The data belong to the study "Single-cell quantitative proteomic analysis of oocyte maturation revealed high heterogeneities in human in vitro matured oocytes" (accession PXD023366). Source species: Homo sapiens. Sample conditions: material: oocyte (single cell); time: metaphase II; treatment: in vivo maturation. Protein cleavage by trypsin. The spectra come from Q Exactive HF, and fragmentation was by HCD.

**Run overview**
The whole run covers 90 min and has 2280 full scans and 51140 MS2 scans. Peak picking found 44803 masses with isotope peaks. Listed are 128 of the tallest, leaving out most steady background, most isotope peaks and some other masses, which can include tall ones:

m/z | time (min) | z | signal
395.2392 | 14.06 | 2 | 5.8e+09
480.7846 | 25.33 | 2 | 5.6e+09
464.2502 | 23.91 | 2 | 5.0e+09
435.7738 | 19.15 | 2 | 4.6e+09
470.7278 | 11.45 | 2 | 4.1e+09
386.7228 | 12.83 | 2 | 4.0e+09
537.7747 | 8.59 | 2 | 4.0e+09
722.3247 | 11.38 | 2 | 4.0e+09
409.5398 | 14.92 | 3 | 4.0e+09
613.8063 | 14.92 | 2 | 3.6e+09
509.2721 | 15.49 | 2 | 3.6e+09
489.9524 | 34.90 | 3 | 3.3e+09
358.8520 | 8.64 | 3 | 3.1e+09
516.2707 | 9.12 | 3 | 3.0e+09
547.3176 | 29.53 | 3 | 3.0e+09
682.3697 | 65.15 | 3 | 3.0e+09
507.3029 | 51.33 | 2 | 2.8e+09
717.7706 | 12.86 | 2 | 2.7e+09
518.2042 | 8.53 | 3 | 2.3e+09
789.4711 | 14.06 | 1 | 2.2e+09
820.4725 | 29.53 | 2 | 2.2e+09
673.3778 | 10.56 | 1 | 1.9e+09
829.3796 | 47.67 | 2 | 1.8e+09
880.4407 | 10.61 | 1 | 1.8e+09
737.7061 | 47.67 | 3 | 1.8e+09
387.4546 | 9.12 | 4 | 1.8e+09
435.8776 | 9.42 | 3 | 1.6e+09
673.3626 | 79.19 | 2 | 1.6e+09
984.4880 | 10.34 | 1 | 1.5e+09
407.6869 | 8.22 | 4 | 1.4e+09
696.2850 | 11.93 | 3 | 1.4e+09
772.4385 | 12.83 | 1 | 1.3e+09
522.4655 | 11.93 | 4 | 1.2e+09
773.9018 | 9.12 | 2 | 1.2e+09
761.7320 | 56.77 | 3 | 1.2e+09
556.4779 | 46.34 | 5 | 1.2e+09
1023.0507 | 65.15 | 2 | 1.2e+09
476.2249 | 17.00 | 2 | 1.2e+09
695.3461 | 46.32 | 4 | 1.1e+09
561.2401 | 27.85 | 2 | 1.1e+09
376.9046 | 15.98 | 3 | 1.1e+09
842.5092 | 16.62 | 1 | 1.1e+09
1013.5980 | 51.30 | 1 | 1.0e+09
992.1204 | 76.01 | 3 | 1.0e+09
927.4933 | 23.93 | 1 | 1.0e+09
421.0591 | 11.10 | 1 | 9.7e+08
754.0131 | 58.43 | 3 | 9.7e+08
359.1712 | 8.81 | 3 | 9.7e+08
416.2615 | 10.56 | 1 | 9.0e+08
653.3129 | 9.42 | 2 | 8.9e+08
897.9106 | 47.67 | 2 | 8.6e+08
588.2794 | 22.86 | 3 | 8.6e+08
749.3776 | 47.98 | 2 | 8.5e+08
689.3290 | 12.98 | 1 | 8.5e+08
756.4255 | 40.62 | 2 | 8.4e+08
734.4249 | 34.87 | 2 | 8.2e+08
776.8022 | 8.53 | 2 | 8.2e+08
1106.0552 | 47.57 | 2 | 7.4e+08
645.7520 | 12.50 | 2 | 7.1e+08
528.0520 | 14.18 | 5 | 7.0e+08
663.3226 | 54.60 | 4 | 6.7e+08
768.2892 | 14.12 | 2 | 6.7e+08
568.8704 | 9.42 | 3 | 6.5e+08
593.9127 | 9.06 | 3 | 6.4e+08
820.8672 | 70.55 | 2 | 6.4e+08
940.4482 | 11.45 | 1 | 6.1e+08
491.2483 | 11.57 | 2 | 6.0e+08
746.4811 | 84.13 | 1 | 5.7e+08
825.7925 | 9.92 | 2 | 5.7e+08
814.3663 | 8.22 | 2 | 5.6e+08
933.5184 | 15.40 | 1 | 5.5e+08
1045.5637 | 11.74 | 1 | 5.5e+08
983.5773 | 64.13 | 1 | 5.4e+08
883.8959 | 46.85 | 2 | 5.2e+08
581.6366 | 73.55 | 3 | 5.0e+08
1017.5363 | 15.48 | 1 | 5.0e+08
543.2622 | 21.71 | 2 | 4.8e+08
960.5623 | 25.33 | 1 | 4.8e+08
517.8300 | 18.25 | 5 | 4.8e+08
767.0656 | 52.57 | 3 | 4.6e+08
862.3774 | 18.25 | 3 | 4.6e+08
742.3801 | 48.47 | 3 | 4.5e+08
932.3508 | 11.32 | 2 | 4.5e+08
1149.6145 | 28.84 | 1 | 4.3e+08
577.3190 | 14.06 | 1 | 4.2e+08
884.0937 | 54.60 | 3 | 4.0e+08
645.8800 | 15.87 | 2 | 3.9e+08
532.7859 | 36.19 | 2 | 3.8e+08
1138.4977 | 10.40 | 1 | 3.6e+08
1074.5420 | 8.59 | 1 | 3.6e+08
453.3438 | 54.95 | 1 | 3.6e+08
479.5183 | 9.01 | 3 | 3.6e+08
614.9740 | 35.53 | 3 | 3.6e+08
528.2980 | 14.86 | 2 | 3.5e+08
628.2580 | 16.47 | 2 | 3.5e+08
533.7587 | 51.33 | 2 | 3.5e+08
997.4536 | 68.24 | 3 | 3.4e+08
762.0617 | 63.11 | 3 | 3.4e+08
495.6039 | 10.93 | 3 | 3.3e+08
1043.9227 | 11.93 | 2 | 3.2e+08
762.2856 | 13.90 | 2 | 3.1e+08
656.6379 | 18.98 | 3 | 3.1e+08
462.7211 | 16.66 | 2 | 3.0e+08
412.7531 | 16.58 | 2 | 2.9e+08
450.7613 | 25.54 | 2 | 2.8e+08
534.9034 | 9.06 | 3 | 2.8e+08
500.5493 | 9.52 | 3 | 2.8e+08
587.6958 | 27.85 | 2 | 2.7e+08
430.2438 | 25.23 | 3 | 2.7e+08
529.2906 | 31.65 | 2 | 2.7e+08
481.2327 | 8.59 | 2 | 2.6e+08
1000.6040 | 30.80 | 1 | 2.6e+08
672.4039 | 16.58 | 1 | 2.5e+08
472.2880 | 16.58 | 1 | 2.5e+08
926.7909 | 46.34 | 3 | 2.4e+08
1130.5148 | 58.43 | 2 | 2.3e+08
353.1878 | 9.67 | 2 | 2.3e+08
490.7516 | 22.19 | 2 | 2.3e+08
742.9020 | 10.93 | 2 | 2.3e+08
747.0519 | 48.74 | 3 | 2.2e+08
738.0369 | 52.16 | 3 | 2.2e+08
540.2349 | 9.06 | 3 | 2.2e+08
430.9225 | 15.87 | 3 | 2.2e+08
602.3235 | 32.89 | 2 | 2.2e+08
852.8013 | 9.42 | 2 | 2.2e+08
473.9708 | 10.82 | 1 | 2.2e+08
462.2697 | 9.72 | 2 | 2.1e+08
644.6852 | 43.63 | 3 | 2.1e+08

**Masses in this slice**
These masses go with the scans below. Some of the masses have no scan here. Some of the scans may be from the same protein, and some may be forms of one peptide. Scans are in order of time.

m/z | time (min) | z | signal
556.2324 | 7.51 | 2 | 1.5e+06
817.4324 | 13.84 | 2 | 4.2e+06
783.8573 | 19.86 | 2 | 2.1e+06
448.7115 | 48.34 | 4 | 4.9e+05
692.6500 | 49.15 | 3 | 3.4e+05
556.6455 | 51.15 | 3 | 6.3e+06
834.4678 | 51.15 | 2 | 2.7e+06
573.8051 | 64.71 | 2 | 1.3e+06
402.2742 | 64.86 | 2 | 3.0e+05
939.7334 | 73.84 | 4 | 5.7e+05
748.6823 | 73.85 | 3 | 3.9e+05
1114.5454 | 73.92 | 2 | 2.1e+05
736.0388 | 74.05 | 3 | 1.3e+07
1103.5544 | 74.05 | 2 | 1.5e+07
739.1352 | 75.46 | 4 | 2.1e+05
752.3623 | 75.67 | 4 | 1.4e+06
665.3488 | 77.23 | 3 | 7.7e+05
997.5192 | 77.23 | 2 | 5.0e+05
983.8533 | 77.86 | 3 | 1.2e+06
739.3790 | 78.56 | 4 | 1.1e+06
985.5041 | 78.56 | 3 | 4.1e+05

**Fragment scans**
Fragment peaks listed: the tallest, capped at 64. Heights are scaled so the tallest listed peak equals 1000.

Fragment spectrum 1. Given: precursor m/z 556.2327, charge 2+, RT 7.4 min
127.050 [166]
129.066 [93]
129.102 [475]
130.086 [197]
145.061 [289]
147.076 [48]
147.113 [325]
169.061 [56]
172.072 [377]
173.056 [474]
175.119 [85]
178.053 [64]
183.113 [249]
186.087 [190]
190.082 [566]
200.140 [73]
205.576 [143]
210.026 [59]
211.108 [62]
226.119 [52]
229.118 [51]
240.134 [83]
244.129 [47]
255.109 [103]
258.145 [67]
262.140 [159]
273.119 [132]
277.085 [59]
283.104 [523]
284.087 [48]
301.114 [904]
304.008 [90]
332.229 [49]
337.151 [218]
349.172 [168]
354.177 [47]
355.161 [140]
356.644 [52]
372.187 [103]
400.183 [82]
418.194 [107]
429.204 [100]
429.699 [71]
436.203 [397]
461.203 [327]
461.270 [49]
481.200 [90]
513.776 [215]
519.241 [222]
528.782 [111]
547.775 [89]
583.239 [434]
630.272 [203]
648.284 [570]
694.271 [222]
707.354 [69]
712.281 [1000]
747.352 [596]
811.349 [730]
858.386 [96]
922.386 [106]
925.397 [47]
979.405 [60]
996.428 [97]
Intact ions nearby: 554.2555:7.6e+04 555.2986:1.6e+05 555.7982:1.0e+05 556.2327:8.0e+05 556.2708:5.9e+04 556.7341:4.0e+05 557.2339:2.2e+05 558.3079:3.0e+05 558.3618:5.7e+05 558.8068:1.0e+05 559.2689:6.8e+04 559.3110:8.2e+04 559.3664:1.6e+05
Sequence: N[Deamidated]GQVEM[Oxidation]SSDK
Certainty: 0.98
Matched peaks:
y1-18 129.102
y1-17 130.086
a2 145.061
y1 147.113
b2 173.056
internal GQ 186.087
internal VE-18 211.108
internal VE 229.118
y2-18 244.129
y2 262.140
a3 273.119
internal EM[Oxidation] 277.085
b3-18 283.104
b3-17 284.087
b3 301.114
y3 349.172
y6(2+) 356.644
a4 372.187
b4 400.183
y4-18 418.194
y4 436.203
y8-18(2+) 461.203
y5-64 519.241
y5 583.239
y6-64 648.284
y6-18 694.271
y6 712.281
y7-64 747.352
y7 811.349
y8-17 922.386
y9-17 979.405
y9 996.428

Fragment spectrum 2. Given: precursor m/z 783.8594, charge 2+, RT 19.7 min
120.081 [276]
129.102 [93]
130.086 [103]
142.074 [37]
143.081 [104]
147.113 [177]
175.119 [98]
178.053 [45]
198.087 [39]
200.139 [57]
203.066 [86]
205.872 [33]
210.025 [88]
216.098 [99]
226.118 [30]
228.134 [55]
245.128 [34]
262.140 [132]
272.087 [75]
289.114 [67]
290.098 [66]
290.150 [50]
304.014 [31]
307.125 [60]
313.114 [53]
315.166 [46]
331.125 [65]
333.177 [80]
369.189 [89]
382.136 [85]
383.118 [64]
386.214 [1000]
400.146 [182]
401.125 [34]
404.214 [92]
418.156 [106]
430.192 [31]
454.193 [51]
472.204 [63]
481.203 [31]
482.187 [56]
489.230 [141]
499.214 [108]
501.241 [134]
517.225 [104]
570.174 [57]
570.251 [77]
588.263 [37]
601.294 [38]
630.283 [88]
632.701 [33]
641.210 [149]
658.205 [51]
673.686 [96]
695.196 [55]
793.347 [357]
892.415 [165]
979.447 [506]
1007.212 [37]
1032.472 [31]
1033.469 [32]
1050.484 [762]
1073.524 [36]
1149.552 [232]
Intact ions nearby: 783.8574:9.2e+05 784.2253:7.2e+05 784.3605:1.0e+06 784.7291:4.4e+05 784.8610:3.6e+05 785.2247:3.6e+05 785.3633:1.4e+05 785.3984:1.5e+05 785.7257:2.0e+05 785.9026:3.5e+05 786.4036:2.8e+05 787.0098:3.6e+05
Sequence: SN[Deamidated]SQVASVYEDPNR
Certainty: 0.99
Matched peaks:
y1 175.119
internal SQ-18 198.087
internal QV-28 200.139
b2 203.066
internal SQ 216.098
internal QV 228.134
b3-18 272.087
b3 290.098
internal N[Deamidated]SQ-18 313.114
internal SQV 315.166
internal N[Deamidated]SQ 331.125
y3-17 369.189
y3 386.214
b4-18 400.146
b4 418.156
internal N[Deamidated]SQV 430.192
a5 489.230
b5-18 499.214
y4 501.241
b5 517.225
b6-18 570.251
b6 588.263
y5 630.283
y6 793.347
y7 892.415
y8 979.447
y9-18 1032.472
y9-18 isotope 1033.469
y9 1050.484
y10 1149.552

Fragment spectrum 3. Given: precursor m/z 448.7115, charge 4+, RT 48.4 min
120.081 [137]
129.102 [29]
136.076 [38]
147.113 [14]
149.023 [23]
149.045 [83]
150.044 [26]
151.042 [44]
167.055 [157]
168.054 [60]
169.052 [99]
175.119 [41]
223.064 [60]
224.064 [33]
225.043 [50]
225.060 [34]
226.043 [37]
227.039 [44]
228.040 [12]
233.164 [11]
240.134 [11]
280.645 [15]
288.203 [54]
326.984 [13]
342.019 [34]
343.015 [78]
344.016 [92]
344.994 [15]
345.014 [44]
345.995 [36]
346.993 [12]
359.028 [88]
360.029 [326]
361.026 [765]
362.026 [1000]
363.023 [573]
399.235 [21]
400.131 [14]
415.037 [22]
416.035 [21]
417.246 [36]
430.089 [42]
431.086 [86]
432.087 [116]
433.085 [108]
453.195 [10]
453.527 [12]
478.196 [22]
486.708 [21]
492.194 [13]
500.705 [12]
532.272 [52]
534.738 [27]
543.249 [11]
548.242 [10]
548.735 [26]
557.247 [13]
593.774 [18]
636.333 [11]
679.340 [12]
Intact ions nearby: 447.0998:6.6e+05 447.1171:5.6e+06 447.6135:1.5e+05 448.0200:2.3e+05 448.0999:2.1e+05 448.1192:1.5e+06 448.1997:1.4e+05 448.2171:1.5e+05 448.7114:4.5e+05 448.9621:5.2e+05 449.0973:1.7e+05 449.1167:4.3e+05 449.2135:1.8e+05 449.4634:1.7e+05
Sequence: QKEGYGDALLFDELR + a calcium ion in place of two protons (+37.947 Da) (site open)
Certainty: 0.40
Matched peaks:
b2-18(2+) 120.081
immonium Y 136.076
y1 175.119
b2-17 240.134
y2 288.203
y3-18 399.235
b7-17(2+) 400.131
y3 417.246
b9-17(2+) 492.194
b9(2+) 500.705
y4 532.272
b10-18(2+) 548.242
b10-17(2+) 548.735
b10(2+) 557.247
y10(2+) 593.774
y5 679.340

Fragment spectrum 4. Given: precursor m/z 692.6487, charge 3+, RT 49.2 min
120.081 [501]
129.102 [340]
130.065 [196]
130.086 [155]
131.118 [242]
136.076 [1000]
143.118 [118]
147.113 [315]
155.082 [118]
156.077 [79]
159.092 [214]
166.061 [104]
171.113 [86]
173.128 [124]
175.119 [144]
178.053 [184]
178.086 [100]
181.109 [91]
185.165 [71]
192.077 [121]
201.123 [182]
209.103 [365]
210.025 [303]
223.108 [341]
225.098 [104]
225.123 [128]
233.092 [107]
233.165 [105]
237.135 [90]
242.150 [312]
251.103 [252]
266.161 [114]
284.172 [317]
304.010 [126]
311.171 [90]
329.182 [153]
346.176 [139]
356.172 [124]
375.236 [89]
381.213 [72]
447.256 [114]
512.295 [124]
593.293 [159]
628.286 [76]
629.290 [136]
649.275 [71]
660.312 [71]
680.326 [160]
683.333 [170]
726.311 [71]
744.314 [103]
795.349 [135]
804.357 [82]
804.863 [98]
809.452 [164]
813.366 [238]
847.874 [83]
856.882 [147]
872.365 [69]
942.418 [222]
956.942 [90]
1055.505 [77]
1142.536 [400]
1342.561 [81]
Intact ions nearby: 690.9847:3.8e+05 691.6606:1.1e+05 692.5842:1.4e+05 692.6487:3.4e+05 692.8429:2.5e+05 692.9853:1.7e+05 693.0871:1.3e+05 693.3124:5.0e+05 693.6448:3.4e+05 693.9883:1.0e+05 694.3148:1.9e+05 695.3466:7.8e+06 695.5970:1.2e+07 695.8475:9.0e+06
Sequence: unknown

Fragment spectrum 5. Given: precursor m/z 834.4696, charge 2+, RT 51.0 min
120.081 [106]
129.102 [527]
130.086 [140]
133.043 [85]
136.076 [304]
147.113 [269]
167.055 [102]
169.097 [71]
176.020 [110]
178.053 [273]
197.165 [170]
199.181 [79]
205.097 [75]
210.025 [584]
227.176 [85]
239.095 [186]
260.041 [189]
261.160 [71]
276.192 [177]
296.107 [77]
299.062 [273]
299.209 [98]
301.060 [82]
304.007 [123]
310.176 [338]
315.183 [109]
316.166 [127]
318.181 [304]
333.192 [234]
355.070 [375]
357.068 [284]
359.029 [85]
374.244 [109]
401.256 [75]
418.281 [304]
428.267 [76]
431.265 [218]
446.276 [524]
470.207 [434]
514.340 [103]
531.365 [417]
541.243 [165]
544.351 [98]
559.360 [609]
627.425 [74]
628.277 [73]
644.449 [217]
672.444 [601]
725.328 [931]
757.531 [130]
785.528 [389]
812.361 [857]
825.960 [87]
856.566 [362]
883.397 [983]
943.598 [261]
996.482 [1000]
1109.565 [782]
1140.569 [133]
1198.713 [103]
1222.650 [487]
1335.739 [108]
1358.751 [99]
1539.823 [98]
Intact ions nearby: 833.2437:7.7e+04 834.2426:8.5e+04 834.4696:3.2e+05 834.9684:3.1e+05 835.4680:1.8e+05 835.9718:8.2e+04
Sequence: KGFLLLLASPSAC[Carbamidomethyl]YK
Certainty: 0.90
Matched peaks:
immonium F 120.081
y1-18 129.102
y1-17 130.086
immonium C(cam) 133.043
immonium Y 136.076
y1 147.113
b2-17 169.097
internal LL-28 199.181
internal GF 205.097
internal LL 227.176
internal FL 261.160
y2 310.176
b3-18 315.183
b3-17 316.166
internal GFL 318.181
b3 333.192
internal FLL 374.244
a4 418.281
b4-18 428.267
internal GFLL 431.265
b4 446.276
y3 470.207
a5 531.365
y4 541.243
b5 559.360
y5 628.277
a6 644.449
b6 672.444
y6 725.328
a7 757.531
b7 785.528
y7 812.361
b8 856.566
y8 883.397
b9 943.598
y9 996.482
y10 1109.565
b12 1198.713
y11 1222.650
y12 1335.739
b13 1358.751
y14 1539.823

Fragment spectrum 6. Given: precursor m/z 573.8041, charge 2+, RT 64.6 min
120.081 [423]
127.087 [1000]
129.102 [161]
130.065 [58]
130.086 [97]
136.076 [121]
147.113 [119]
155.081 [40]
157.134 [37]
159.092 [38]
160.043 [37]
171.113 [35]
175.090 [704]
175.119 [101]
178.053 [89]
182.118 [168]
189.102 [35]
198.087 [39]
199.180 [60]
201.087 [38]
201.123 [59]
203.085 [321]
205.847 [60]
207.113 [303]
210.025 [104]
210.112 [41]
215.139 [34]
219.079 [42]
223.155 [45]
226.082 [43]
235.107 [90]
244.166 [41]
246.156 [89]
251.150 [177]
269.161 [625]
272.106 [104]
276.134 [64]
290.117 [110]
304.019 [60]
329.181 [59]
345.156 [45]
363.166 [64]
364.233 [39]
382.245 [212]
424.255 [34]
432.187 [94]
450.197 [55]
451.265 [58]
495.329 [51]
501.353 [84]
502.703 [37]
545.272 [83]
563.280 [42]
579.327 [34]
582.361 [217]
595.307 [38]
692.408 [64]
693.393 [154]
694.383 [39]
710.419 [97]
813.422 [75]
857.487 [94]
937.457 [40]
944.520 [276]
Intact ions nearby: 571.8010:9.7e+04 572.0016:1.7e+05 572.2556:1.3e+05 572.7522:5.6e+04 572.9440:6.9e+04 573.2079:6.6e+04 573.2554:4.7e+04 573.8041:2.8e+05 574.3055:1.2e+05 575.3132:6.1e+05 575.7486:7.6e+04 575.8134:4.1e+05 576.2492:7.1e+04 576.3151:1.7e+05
Sequence: AMSFQSIIHL
Certainty: 0.99
Matched peaks:
immonium F 120.081
a2 175.090
internal SI 201.123
b2 203.085
internal SF-28 207.113
internal MS 219.079
internal SF 235.107
y2-18 251.150
y2 269.161
b3-18 272.106
internal FQ 276.134
b3 290.117
internal QSI 329.181
internal SFQ-18 345.156
internal SFQ 363.166
y3-18 364.233
y3 382.245
internal SFQS 450.197
internal SIIH 451.265
y4 495.329
y5 582.361
y6-18 692.408
y6-17 693.393
y6 710.419
y7 857.487
y8 944.520

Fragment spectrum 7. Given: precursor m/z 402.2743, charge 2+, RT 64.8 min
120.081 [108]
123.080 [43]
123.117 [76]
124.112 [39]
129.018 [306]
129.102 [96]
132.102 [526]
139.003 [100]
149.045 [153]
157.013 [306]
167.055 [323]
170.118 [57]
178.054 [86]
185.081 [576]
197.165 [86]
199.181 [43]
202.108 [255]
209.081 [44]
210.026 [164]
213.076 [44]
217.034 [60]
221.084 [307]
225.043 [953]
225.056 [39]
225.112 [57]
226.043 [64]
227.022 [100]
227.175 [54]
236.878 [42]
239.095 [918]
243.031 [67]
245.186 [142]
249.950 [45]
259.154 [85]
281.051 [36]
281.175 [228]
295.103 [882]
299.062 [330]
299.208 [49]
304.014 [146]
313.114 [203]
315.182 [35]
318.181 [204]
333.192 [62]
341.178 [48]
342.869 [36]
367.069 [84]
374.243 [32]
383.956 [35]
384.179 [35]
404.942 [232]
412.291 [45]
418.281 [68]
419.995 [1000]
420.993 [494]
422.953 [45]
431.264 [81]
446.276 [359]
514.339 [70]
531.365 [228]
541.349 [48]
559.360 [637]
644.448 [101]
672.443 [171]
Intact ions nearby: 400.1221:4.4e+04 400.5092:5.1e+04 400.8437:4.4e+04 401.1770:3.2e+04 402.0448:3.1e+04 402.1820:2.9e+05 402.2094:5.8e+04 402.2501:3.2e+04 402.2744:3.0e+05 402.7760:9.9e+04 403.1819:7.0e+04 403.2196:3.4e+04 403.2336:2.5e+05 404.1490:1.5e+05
Relative to scan 5, this peptide measures about 864.39 Da lighter. Recurring here: scan 5's b3, b4, b5 and b6.
Sequence: KGFLLLL
Certainty: 0.90
Matched peaks:
immonium F 120.081
y1 132.102
y2-18 227.175
y2 245.186
b3-18 315.182
b3 333.192
a4 418.281
b4 446.276
a5 531.365
b5-18 541.349
b5 559.360
a6 644.448
b6 672.443

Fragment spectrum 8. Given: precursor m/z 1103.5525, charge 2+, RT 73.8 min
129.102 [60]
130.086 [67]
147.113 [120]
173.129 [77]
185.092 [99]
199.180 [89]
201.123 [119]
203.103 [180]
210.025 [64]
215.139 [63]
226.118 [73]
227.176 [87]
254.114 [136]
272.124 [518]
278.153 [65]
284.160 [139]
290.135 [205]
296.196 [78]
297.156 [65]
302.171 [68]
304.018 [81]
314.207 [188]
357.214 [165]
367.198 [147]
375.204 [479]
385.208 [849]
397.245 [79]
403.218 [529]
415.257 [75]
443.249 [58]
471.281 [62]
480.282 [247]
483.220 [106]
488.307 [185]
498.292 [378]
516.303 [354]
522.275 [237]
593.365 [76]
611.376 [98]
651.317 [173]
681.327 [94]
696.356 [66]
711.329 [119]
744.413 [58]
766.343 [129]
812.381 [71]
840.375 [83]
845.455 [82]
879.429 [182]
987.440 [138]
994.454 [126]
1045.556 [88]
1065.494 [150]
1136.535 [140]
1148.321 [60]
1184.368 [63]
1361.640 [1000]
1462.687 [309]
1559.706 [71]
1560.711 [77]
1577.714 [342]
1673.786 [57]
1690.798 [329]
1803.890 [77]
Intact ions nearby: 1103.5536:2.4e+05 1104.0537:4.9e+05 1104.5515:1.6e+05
Sequence: TTSLILDTPQAADLDEFPMK
Certainty: 0.99
Matched peaks:
y1-18 129.102
y1-17 130.086
y1 147.113
internal SL-28 173.129
b2-18 185.092
internal LI-28 199.180
internal SL 201.123
b2 203.103
internal PQ 226.118
internal LI 227.176
b3-18 272.124
y2 278.153
internal TSL-18 284.160
b3 290.135
internal SLI-18 296.196
internal PQA 297.156
internal TSL 302.171
internal SLI 314.207
y3 375.204
b4-18 385.208
b4 403.218
internal TSLI 415.257
internal ILDT 443.249
internal PQAAD 483.220
a5 488.307
b5-18 498.292
b5 516.303
y4 522.275
b6-18 611.376
y5 651.317
y12(2+) 681.327
b7 744.413
y6 766.343
b8 845.455
y7 879.429
y8 994.454
y9 1065.494
y10 1136.535
y12 1361.640
y13 1462.687
y14-18 1559.706
y14-18 isotope 1560.711
y14 1577.714
y15-17 1673.786
y15 1690.798
y16 1803.890

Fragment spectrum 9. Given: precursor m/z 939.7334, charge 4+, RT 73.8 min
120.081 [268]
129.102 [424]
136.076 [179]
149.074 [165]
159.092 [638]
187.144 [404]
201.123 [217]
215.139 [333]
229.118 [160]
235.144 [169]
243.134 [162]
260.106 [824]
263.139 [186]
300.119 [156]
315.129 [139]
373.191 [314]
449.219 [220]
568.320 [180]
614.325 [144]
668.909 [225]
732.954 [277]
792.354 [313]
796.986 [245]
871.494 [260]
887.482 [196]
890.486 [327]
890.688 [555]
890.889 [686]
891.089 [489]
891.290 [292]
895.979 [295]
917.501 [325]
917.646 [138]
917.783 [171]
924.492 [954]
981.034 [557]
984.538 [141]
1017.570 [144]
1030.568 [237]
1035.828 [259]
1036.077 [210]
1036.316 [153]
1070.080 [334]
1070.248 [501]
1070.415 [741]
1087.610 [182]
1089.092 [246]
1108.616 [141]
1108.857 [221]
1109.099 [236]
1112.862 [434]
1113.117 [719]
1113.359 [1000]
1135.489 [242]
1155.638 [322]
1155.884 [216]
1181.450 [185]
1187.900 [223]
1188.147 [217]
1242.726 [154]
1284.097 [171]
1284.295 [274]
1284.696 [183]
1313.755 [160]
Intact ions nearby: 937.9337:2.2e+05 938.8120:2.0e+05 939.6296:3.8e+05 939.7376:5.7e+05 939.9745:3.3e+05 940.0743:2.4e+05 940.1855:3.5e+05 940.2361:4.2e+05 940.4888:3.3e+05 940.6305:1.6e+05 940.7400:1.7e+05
Sequence: VYWPQKDN[Deamidated]SSTFELVLGPDQHAYTLALLGNHLK
Certainty: 0.70
Not ruled out: VYWPQ[Deamidated]KDNSSTFELVLGPDQHAYTLALLGNHLK (0.20)
Matched peaks for the leading candidate:
immonium F 120.081
y1-18 129.102
immonium Y 136.076
immonium W 159.092
a2 235.144
b2 263.139
b3 449.219
y5 568.320
b13(2+) 792.354
y16(2+) 895.979
y17(2+) 924.492
y18(2+) 981.034
y19(2+) 1030.568
y11 1242.726
y12 1313.755

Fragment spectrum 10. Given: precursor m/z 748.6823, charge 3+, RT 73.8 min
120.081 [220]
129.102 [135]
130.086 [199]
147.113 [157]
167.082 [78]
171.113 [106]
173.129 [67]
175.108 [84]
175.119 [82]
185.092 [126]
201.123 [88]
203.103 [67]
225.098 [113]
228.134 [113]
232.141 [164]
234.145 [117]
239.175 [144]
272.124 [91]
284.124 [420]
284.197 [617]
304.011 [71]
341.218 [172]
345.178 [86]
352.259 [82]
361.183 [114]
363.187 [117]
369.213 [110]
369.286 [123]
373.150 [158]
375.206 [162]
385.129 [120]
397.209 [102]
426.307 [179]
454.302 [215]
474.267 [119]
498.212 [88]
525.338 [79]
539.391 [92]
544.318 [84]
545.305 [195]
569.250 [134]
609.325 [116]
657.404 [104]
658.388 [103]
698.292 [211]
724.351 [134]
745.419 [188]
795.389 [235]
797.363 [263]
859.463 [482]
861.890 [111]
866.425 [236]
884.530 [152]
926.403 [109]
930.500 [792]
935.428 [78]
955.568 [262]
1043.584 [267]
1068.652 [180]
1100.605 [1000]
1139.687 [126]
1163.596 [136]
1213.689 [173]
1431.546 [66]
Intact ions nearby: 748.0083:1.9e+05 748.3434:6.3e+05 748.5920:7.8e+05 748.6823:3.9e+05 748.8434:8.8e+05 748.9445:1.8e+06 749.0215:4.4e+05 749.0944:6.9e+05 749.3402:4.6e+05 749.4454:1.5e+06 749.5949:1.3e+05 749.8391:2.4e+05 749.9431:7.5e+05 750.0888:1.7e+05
Sequence: TTSLILDTPQAADLDEFPMK + a calcium ion in place of two protons (+37.947 Da) (site open)
Certainty: 0.25
Matched peaks:
immonium F 120.081
y1-18 129.102
y1-17 130.086
y1 147.113
a2 175.108
b2-18 185.092
b2 203.103
b3-18 272.124
y3 375.206

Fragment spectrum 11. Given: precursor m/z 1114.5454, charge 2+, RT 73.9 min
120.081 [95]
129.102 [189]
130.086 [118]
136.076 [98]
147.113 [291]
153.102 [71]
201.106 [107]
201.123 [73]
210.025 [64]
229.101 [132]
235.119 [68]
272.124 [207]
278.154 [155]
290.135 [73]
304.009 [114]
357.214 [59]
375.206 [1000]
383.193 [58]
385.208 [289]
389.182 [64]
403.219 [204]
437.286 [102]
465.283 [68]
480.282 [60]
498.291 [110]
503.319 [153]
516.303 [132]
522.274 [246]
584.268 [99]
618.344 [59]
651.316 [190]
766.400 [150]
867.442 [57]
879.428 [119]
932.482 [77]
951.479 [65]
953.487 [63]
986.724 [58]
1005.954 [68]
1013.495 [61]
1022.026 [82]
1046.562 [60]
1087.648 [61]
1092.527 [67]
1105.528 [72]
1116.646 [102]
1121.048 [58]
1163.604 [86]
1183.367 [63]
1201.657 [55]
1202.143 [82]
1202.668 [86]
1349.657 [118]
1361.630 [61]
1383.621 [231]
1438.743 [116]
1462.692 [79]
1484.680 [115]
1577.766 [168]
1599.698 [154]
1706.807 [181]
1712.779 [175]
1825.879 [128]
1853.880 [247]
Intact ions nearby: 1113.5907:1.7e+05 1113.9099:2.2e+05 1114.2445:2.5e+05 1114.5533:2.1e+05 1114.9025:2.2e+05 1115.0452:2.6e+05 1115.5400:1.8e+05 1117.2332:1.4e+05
Against scan 8, this peptide measures about 21.99 Da heavier. The peaks in common include scan 8's y1, y2, y3, y4, y5, y7, y12 and y13. Moved by the same mass: that scan's b7 to 766.400, b8 to 867.442, y14 to 1599.698, y15 to 1712.779, y16 to 1825.879.
Sequence: TTSLILDTPQAADLDEFPMK with a sodium ion in place of a proton (+21.982 Da); the site is not settled
Certainty: 0.90
Matched peaks:
immonium F 120.081
y1-18 129.102
y1-17 130.086
y1 147.113
internal PM-28 201.106
internal SL 201.123
internal PM 229.101
b3-18 272.124
y2 278.154
b3 290.135
y3 375.206
b4-18 385.208
b4 403.219
b5-18 498.291
b5 516.303
y4 522.274
y5 651.316
b7 766.400
b8 867.442
y7 879.428
y18(2+) 1013.495
parent-18(2+) 1105.528
b13 1349.657
y12 1361.630
y13 1462.692
b15 1577.766
y14 1599.698
b16 1706.807
y15 1712.779
y16 1825.879
b17 1853.880

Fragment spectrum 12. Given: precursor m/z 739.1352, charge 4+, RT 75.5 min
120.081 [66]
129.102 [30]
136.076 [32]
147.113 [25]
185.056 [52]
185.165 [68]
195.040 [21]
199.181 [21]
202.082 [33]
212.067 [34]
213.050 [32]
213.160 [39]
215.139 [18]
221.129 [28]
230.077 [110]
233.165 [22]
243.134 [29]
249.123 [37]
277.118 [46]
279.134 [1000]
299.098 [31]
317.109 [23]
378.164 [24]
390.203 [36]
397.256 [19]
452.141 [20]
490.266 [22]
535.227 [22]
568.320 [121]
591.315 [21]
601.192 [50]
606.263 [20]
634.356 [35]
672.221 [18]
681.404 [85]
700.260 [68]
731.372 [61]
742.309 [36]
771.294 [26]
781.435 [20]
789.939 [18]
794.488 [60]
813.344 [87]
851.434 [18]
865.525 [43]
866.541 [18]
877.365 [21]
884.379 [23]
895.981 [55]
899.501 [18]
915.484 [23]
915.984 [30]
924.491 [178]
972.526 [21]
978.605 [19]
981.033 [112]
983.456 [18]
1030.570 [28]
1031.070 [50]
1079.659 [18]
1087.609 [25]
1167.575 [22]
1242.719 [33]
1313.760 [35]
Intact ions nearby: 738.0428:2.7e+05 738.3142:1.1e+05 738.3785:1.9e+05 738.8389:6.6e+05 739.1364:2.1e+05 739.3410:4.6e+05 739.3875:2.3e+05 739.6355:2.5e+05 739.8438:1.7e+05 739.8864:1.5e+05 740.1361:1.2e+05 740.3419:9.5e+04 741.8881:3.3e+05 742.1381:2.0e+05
Sequence: DNSSTFELVLGPDQHAYTLALLGNHLK
Certainty: 0.99
Matched peaks:
immonium F 120.081
y1-18 129.102
immonium Y 136.076
y1 147.113
a2 202.082
b2-18 212.067
b2-17 213.050
b2 230.077
b3-18 299.098
b3 317.109
internal TFE 378.164
internal FEL 390.203
y3 397.256
y5 568.320
y6 681.404
y14-17(2+) 781.435
y14(2+) 789.939
y7 794.488
y8 865.525
b8-17 877.365
y16(2+) 895.981
y17-18(2+) 915.484
y17-17(2+) 915.984
y17(2+) 924.491
y18-17(2+) 972.526
y9 978.605
y18(2+) 981.033
y19(2+) 1030.570
y19(2+) isotope 1031.070
y10 1079.659
y11 1242.719
y12 1313.760

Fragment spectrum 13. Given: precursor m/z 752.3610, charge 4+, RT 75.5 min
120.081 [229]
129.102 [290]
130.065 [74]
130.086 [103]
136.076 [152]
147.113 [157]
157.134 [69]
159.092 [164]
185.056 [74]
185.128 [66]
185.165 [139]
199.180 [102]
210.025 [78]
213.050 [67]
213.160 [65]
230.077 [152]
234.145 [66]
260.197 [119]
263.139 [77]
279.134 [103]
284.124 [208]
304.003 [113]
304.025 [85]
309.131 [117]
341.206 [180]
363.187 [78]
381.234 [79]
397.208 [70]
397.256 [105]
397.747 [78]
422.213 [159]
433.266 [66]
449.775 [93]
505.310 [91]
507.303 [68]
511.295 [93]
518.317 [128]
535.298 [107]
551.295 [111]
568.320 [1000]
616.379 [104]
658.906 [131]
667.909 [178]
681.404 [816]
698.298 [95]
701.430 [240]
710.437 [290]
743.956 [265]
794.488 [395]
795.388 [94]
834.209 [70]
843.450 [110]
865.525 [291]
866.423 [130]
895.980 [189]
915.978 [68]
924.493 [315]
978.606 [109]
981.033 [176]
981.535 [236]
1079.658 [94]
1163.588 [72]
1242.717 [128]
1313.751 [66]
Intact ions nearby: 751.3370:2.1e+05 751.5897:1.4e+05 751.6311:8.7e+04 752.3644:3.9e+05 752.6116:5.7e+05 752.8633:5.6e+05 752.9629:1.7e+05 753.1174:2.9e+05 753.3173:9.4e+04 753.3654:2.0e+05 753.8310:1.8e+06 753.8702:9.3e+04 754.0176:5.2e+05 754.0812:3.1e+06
Against scan 12, the neutral mass is about 52.90 Da heavier. The peaks in common include scan 12's y8, y9, y10, y11, y12, y16(2+), y17(2+) and y18(2+).
Sequence: DNSSTFELVLGPDQHAYTLALLGNHLK + an iron(III) ion in place of three protons (+52.911 Da) (site open)
Certainty: 0.90
Matched peaks:
immonium F 120.081
y1-18 129.102
y1-17 130.086
immonium Y 136.076
y1 147.113
internal LA-28 157.134
internal LA 185.128
internal LV-28 185.165
b2-17 213.050
internal LV 213.160
b2 230.077
y2 260.197
internal GNH 309.131
y6(2+) 341.206
y3 397.256
y7(2+) 397.747
internal LGNH 422.213
y8(2+) 433.266
y4 511.295
y5-17 551.295
y5 568.320
y6 681.404
y7 794.488
b7 834.209
y8 865.525
y16(2+) 895.980
y17-17(2+) 915.978
y17(2+) 924.493
y9 978.606
y18(2+) 981.033
y18(2+) isotope 981.535
y10 1079.658
y11 1242.717
y12 1313.751

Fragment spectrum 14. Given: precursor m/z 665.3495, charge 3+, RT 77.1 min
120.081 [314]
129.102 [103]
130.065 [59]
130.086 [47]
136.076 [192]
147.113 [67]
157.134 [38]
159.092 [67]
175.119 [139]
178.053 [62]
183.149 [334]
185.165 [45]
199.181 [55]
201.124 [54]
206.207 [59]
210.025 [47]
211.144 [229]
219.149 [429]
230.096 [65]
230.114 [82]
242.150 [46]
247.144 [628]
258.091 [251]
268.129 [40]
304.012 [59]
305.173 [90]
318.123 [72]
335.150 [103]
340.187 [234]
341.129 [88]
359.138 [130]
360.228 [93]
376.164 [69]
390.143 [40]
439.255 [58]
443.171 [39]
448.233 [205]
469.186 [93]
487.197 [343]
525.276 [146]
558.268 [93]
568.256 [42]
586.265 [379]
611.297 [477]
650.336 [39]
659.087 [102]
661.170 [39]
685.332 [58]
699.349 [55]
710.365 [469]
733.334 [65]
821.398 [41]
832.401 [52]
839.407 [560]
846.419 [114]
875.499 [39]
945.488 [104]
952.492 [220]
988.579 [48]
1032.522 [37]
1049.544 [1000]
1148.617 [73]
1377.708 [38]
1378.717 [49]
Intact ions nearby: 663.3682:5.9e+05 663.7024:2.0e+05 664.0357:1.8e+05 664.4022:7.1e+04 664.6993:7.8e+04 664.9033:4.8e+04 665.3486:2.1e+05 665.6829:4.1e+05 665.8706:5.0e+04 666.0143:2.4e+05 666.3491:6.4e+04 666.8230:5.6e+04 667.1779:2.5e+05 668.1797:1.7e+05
Sequence: VFIPC[Carbamidomethyl]TQVPLEVYLC[Carbamidomethyl]R
Certainty: 0.99
Matched peaks:
immonium F 120.081
immonium Y 136.076
y1 175.119
internal IP-28 183.149
internal IP 211.144
a2 219.149
internal PC[Carbamidomethyl]-28 230.096
internal TQ 230.114
b2 247.144
internal PC[Carbamidomethyl] 258.091
y2-17 318.123
y2 335.150
internal PLE 340.187
internal PC[Carbamidomethyl]T-18 341.129
internal PC[Carbamidomethyl]T 359.138
b3 360.228
internal C[Carbamidomethyl]TQ 390.143
internal VPLE 439.255
y3 448.233
internal PC[Carbamidomethyl]TQ 487.197
y8(2+) 525.276
internal PC[Carbamidomethyl]TQV 586.265
y4 611.297
y5 710.365
y6-18 821.398
y6 839.407
b7 846.419
b8 945.488
y7 952.492
y8-17 1032.522
y8 1049.544
y9 1148.617
y11 1377.708
y11 isotope 1378.717

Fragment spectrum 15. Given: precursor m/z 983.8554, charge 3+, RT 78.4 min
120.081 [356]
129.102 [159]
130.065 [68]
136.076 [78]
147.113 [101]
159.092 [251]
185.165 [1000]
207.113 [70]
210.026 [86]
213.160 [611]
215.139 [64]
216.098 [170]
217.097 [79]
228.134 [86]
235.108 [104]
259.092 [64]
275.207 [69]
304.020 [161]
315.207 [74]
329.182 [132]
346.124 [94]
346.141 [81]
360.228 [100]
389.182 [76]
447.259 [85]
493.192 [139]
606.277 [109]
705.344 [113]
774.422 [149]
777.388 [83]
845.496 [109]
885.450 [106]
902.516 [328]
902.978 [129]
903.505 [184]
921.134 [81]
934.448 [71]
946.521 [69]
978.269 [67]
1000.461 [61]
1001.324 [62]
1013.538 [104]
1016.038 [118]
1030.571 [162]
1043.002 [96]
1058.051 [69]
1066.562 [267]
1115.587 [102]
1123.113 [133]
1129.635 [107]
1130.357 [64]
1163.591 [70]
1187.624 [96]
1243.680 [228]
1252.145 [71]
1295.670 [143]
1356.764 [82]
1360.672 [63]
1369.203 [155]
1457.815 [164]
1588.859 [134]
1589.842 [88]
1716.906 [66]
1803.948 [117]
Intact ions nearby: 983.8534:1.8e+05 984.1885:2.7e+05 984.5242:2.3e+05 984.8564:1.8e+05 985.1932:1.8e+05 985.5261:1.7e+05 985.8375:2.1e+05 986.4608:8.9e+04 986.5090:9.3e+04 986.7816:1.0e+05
Sequence: VIFSEEITNLSQMTLNVQGPSC[Carbamidomethyl]ILKK
Certainty: 0.99
Matched peaks:
immonium F 120.081
y1-18 129.102
y1 147.113
a2 185.165
internal FS-28 207.113
b2 213.160
internal IT 215.139
internal TN 216.098
internal FS-18 217.097
internal NL 228.134
internal FS 235.108
internal EE 259.092
y2 275.207
internal ITN 329.182
internal SEE 346.124
b3 360.228
b4 447.259
internal FSEE 493.192
b6 705.344
y7 845.496
y8 902.516
y9-17 1013.538
y18(2+) 1016.038
y9 1030.571
y19-17(2+) 1058.051
y19(2+) 1066.562
y20(2+) 1123.113
y10 1129.635
y21(2+) 1187.624
y11 1243.680
y22(2+) 1252.145
y23(2+) 1295.670
y12 1356.764
y24-17(2+) 1360.672
y24(2+) 1369.203
y13 1457.815
y14 1588.859
y15 1716.906
y16 1803.948

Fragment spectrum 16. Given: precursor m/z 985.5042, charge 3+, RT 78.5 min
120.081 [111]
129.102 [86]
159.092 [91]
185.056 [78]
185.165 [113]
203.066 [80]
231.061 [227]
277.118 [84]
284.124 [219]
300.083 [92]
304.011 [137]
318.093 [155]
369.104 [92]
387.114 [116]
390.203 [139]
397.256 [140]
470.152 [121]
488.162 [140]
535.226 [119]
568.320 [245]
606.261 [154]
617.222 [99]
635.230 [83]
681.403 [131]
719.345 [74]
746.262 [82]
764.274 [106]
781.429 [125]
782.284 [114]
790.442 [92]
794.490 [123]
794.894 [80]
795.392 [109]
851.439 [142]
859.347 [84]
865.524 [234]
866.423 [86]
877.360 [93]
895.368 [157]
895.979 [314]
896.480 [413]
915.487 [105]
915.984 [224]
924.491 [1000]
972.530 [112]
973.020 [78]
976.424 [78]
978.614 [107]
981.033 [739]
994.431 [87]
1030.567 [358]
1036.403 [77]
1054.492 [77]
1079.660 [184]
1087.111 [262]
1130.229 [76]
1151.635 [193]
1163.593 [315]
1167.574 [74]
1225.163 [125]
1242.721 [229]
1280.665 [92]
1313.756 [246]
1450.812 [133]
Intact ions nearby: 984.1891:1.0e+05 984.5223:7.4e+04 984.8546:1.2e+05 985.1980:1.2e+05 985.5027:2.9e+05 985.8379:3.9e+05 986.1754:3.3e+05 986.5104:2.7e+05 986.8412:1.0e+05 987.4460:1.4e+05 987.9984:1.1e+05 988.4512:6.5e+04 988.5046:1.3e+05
Against scan 12, this peptide measures about 0.98 Da heavier. Recurring here: that scan's y9, y10, y11, y12, y16(2+), y17(2+), y18(2+) and y19(2+). Moved by the same mass: that scan's b2 to 231.061, b3 to 318.093.
Sequence: DN[Deamidated]SSTFELVLGPDQHAYTLALLGNHLK
Certainty: 0.95
Matched peaks:
immonium F 120.081
y1-18 129.102
a2 203.066
b2 231.061
internal FE 277.118
b3-18 300.083
b3 318.093
b4-18 387.114
internal FEL 390.203
y3 397.256
b5-18 488.162
y5 568.320
b6-18 635.230
y6 681.403
b7-18 764.274
y14-17(2+) 781.429
b7 782.284
y7 794.490
y8 865.524
b8-18 877.360
b8 895.368
y16(2+) 895.979
y16(2+) isotope 896.480
y17-18(2+) 915.487
y17-17(2+) 915.984
y17(2+) 924.491
b9-18 976.424
y9 978.614
y18(2+) 981.033
b9 994.431
y19(2+) 1030.567
y10 1079.660
y20(2+) 1087.111
y21(2+) 1151.635
y22(2+) 1225.163
y11 1242.721
y12 1313.756
y13 1450.812

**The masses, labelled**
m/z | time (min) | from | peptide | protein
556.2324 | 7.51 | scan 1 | N[Deamidated]GQVEM[Oxidation]SSDK | PADI6
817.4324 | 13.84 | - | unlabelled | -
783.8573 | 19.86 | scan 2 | SN[Deamidated]SQVASVYEDPNR | PADI6
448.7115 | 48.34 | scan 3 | QKEGYGDALLFDELR and a calcium ion in place of two protons (+37.947 Da), position not fixed by the fragments (only a guess) | PADI6, if the peptide is right
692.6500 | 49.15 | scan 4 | unlabelled | -
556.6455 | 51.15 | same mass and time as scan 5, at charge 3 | KGFLLLLASPSAC[Carbamidomethyl]YK | PADI6
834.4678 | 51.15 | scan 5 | KGFLLLLASPSAC[Carbamidomethyl]YK | PADI6
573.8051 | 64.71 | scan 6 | AMSFQSIIHL | PADI6
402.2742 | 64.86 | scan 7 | KGFLLLL | PADI6
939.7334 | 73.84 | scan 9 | VYWPQKDN[Deamidated]SSTFELVLGPDQHAYTLALLGNHLK (uncertain) | PADI6
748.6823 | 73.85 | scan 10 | TTSLILDTPQAADLDEFPMK and a calcium ion in place of two protons (+37.947 Da), position not fixed by the fragments (only a guess) | PADI6, if the peptide is right
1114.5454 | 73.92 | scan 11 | TTSLILDTPQAADLDEFPMK + a sodium ion in place of a proton (+21.982 Da) (site open) | PADI6
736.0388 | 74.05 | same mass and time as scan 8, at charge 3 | TTSLILDTPQAADLDEFPMK | PADI6
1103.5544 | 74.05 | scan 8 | TTSLILDTPQAADLDEFPMK | PADI6
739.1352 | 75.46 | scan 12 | DNSSTFELVLGPDQHAYTLALLGNHLK | PADI6
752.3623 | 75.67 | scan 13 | DNSSTFELVLGPDQHAYTLALLGNHLK plus an iron(III) ion in place of three protons (+52.911 Da), site not determined | PADI6
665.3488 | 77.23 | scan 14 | VFIPC[Carbamidomethyl]TQVPLEVYLC[Carbamidomethyl]R | PADI6
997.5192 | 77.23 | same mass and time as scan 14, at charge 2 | VFIPC[Carbamidomethyl]TQVPLEVYLC[Carbamidomethyl]R | PADI6
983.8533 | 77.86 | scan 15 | VIFSEEITNLSQMTLNVQGPSC[Carbamidomethyl]ILKK | PADI6
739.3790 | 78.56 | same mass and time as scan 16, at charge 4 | DN[Deamidated]SSTFELVLGPDQHAYTLALLGNHLK | PADI6
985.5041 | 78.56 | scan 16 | DN[Deamidated]SSTFELVLGPDQHAYTLALLGNHLK | PADI6

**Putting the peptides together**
- Scans 1, 2, 5, 6, 7, 8, 9, 11, 12, 13, 14, 15 and 16: 10 peptides of Inactive protein-arginine deiminase type-6 (PADI6, Q6TGC4). These scans cover residues 8-17, 133-142, 180-205, 222-254, 306-321, 339-352, 372-391 and 498-512 of its 694 residues. Scans 3 and 10 may belong here too.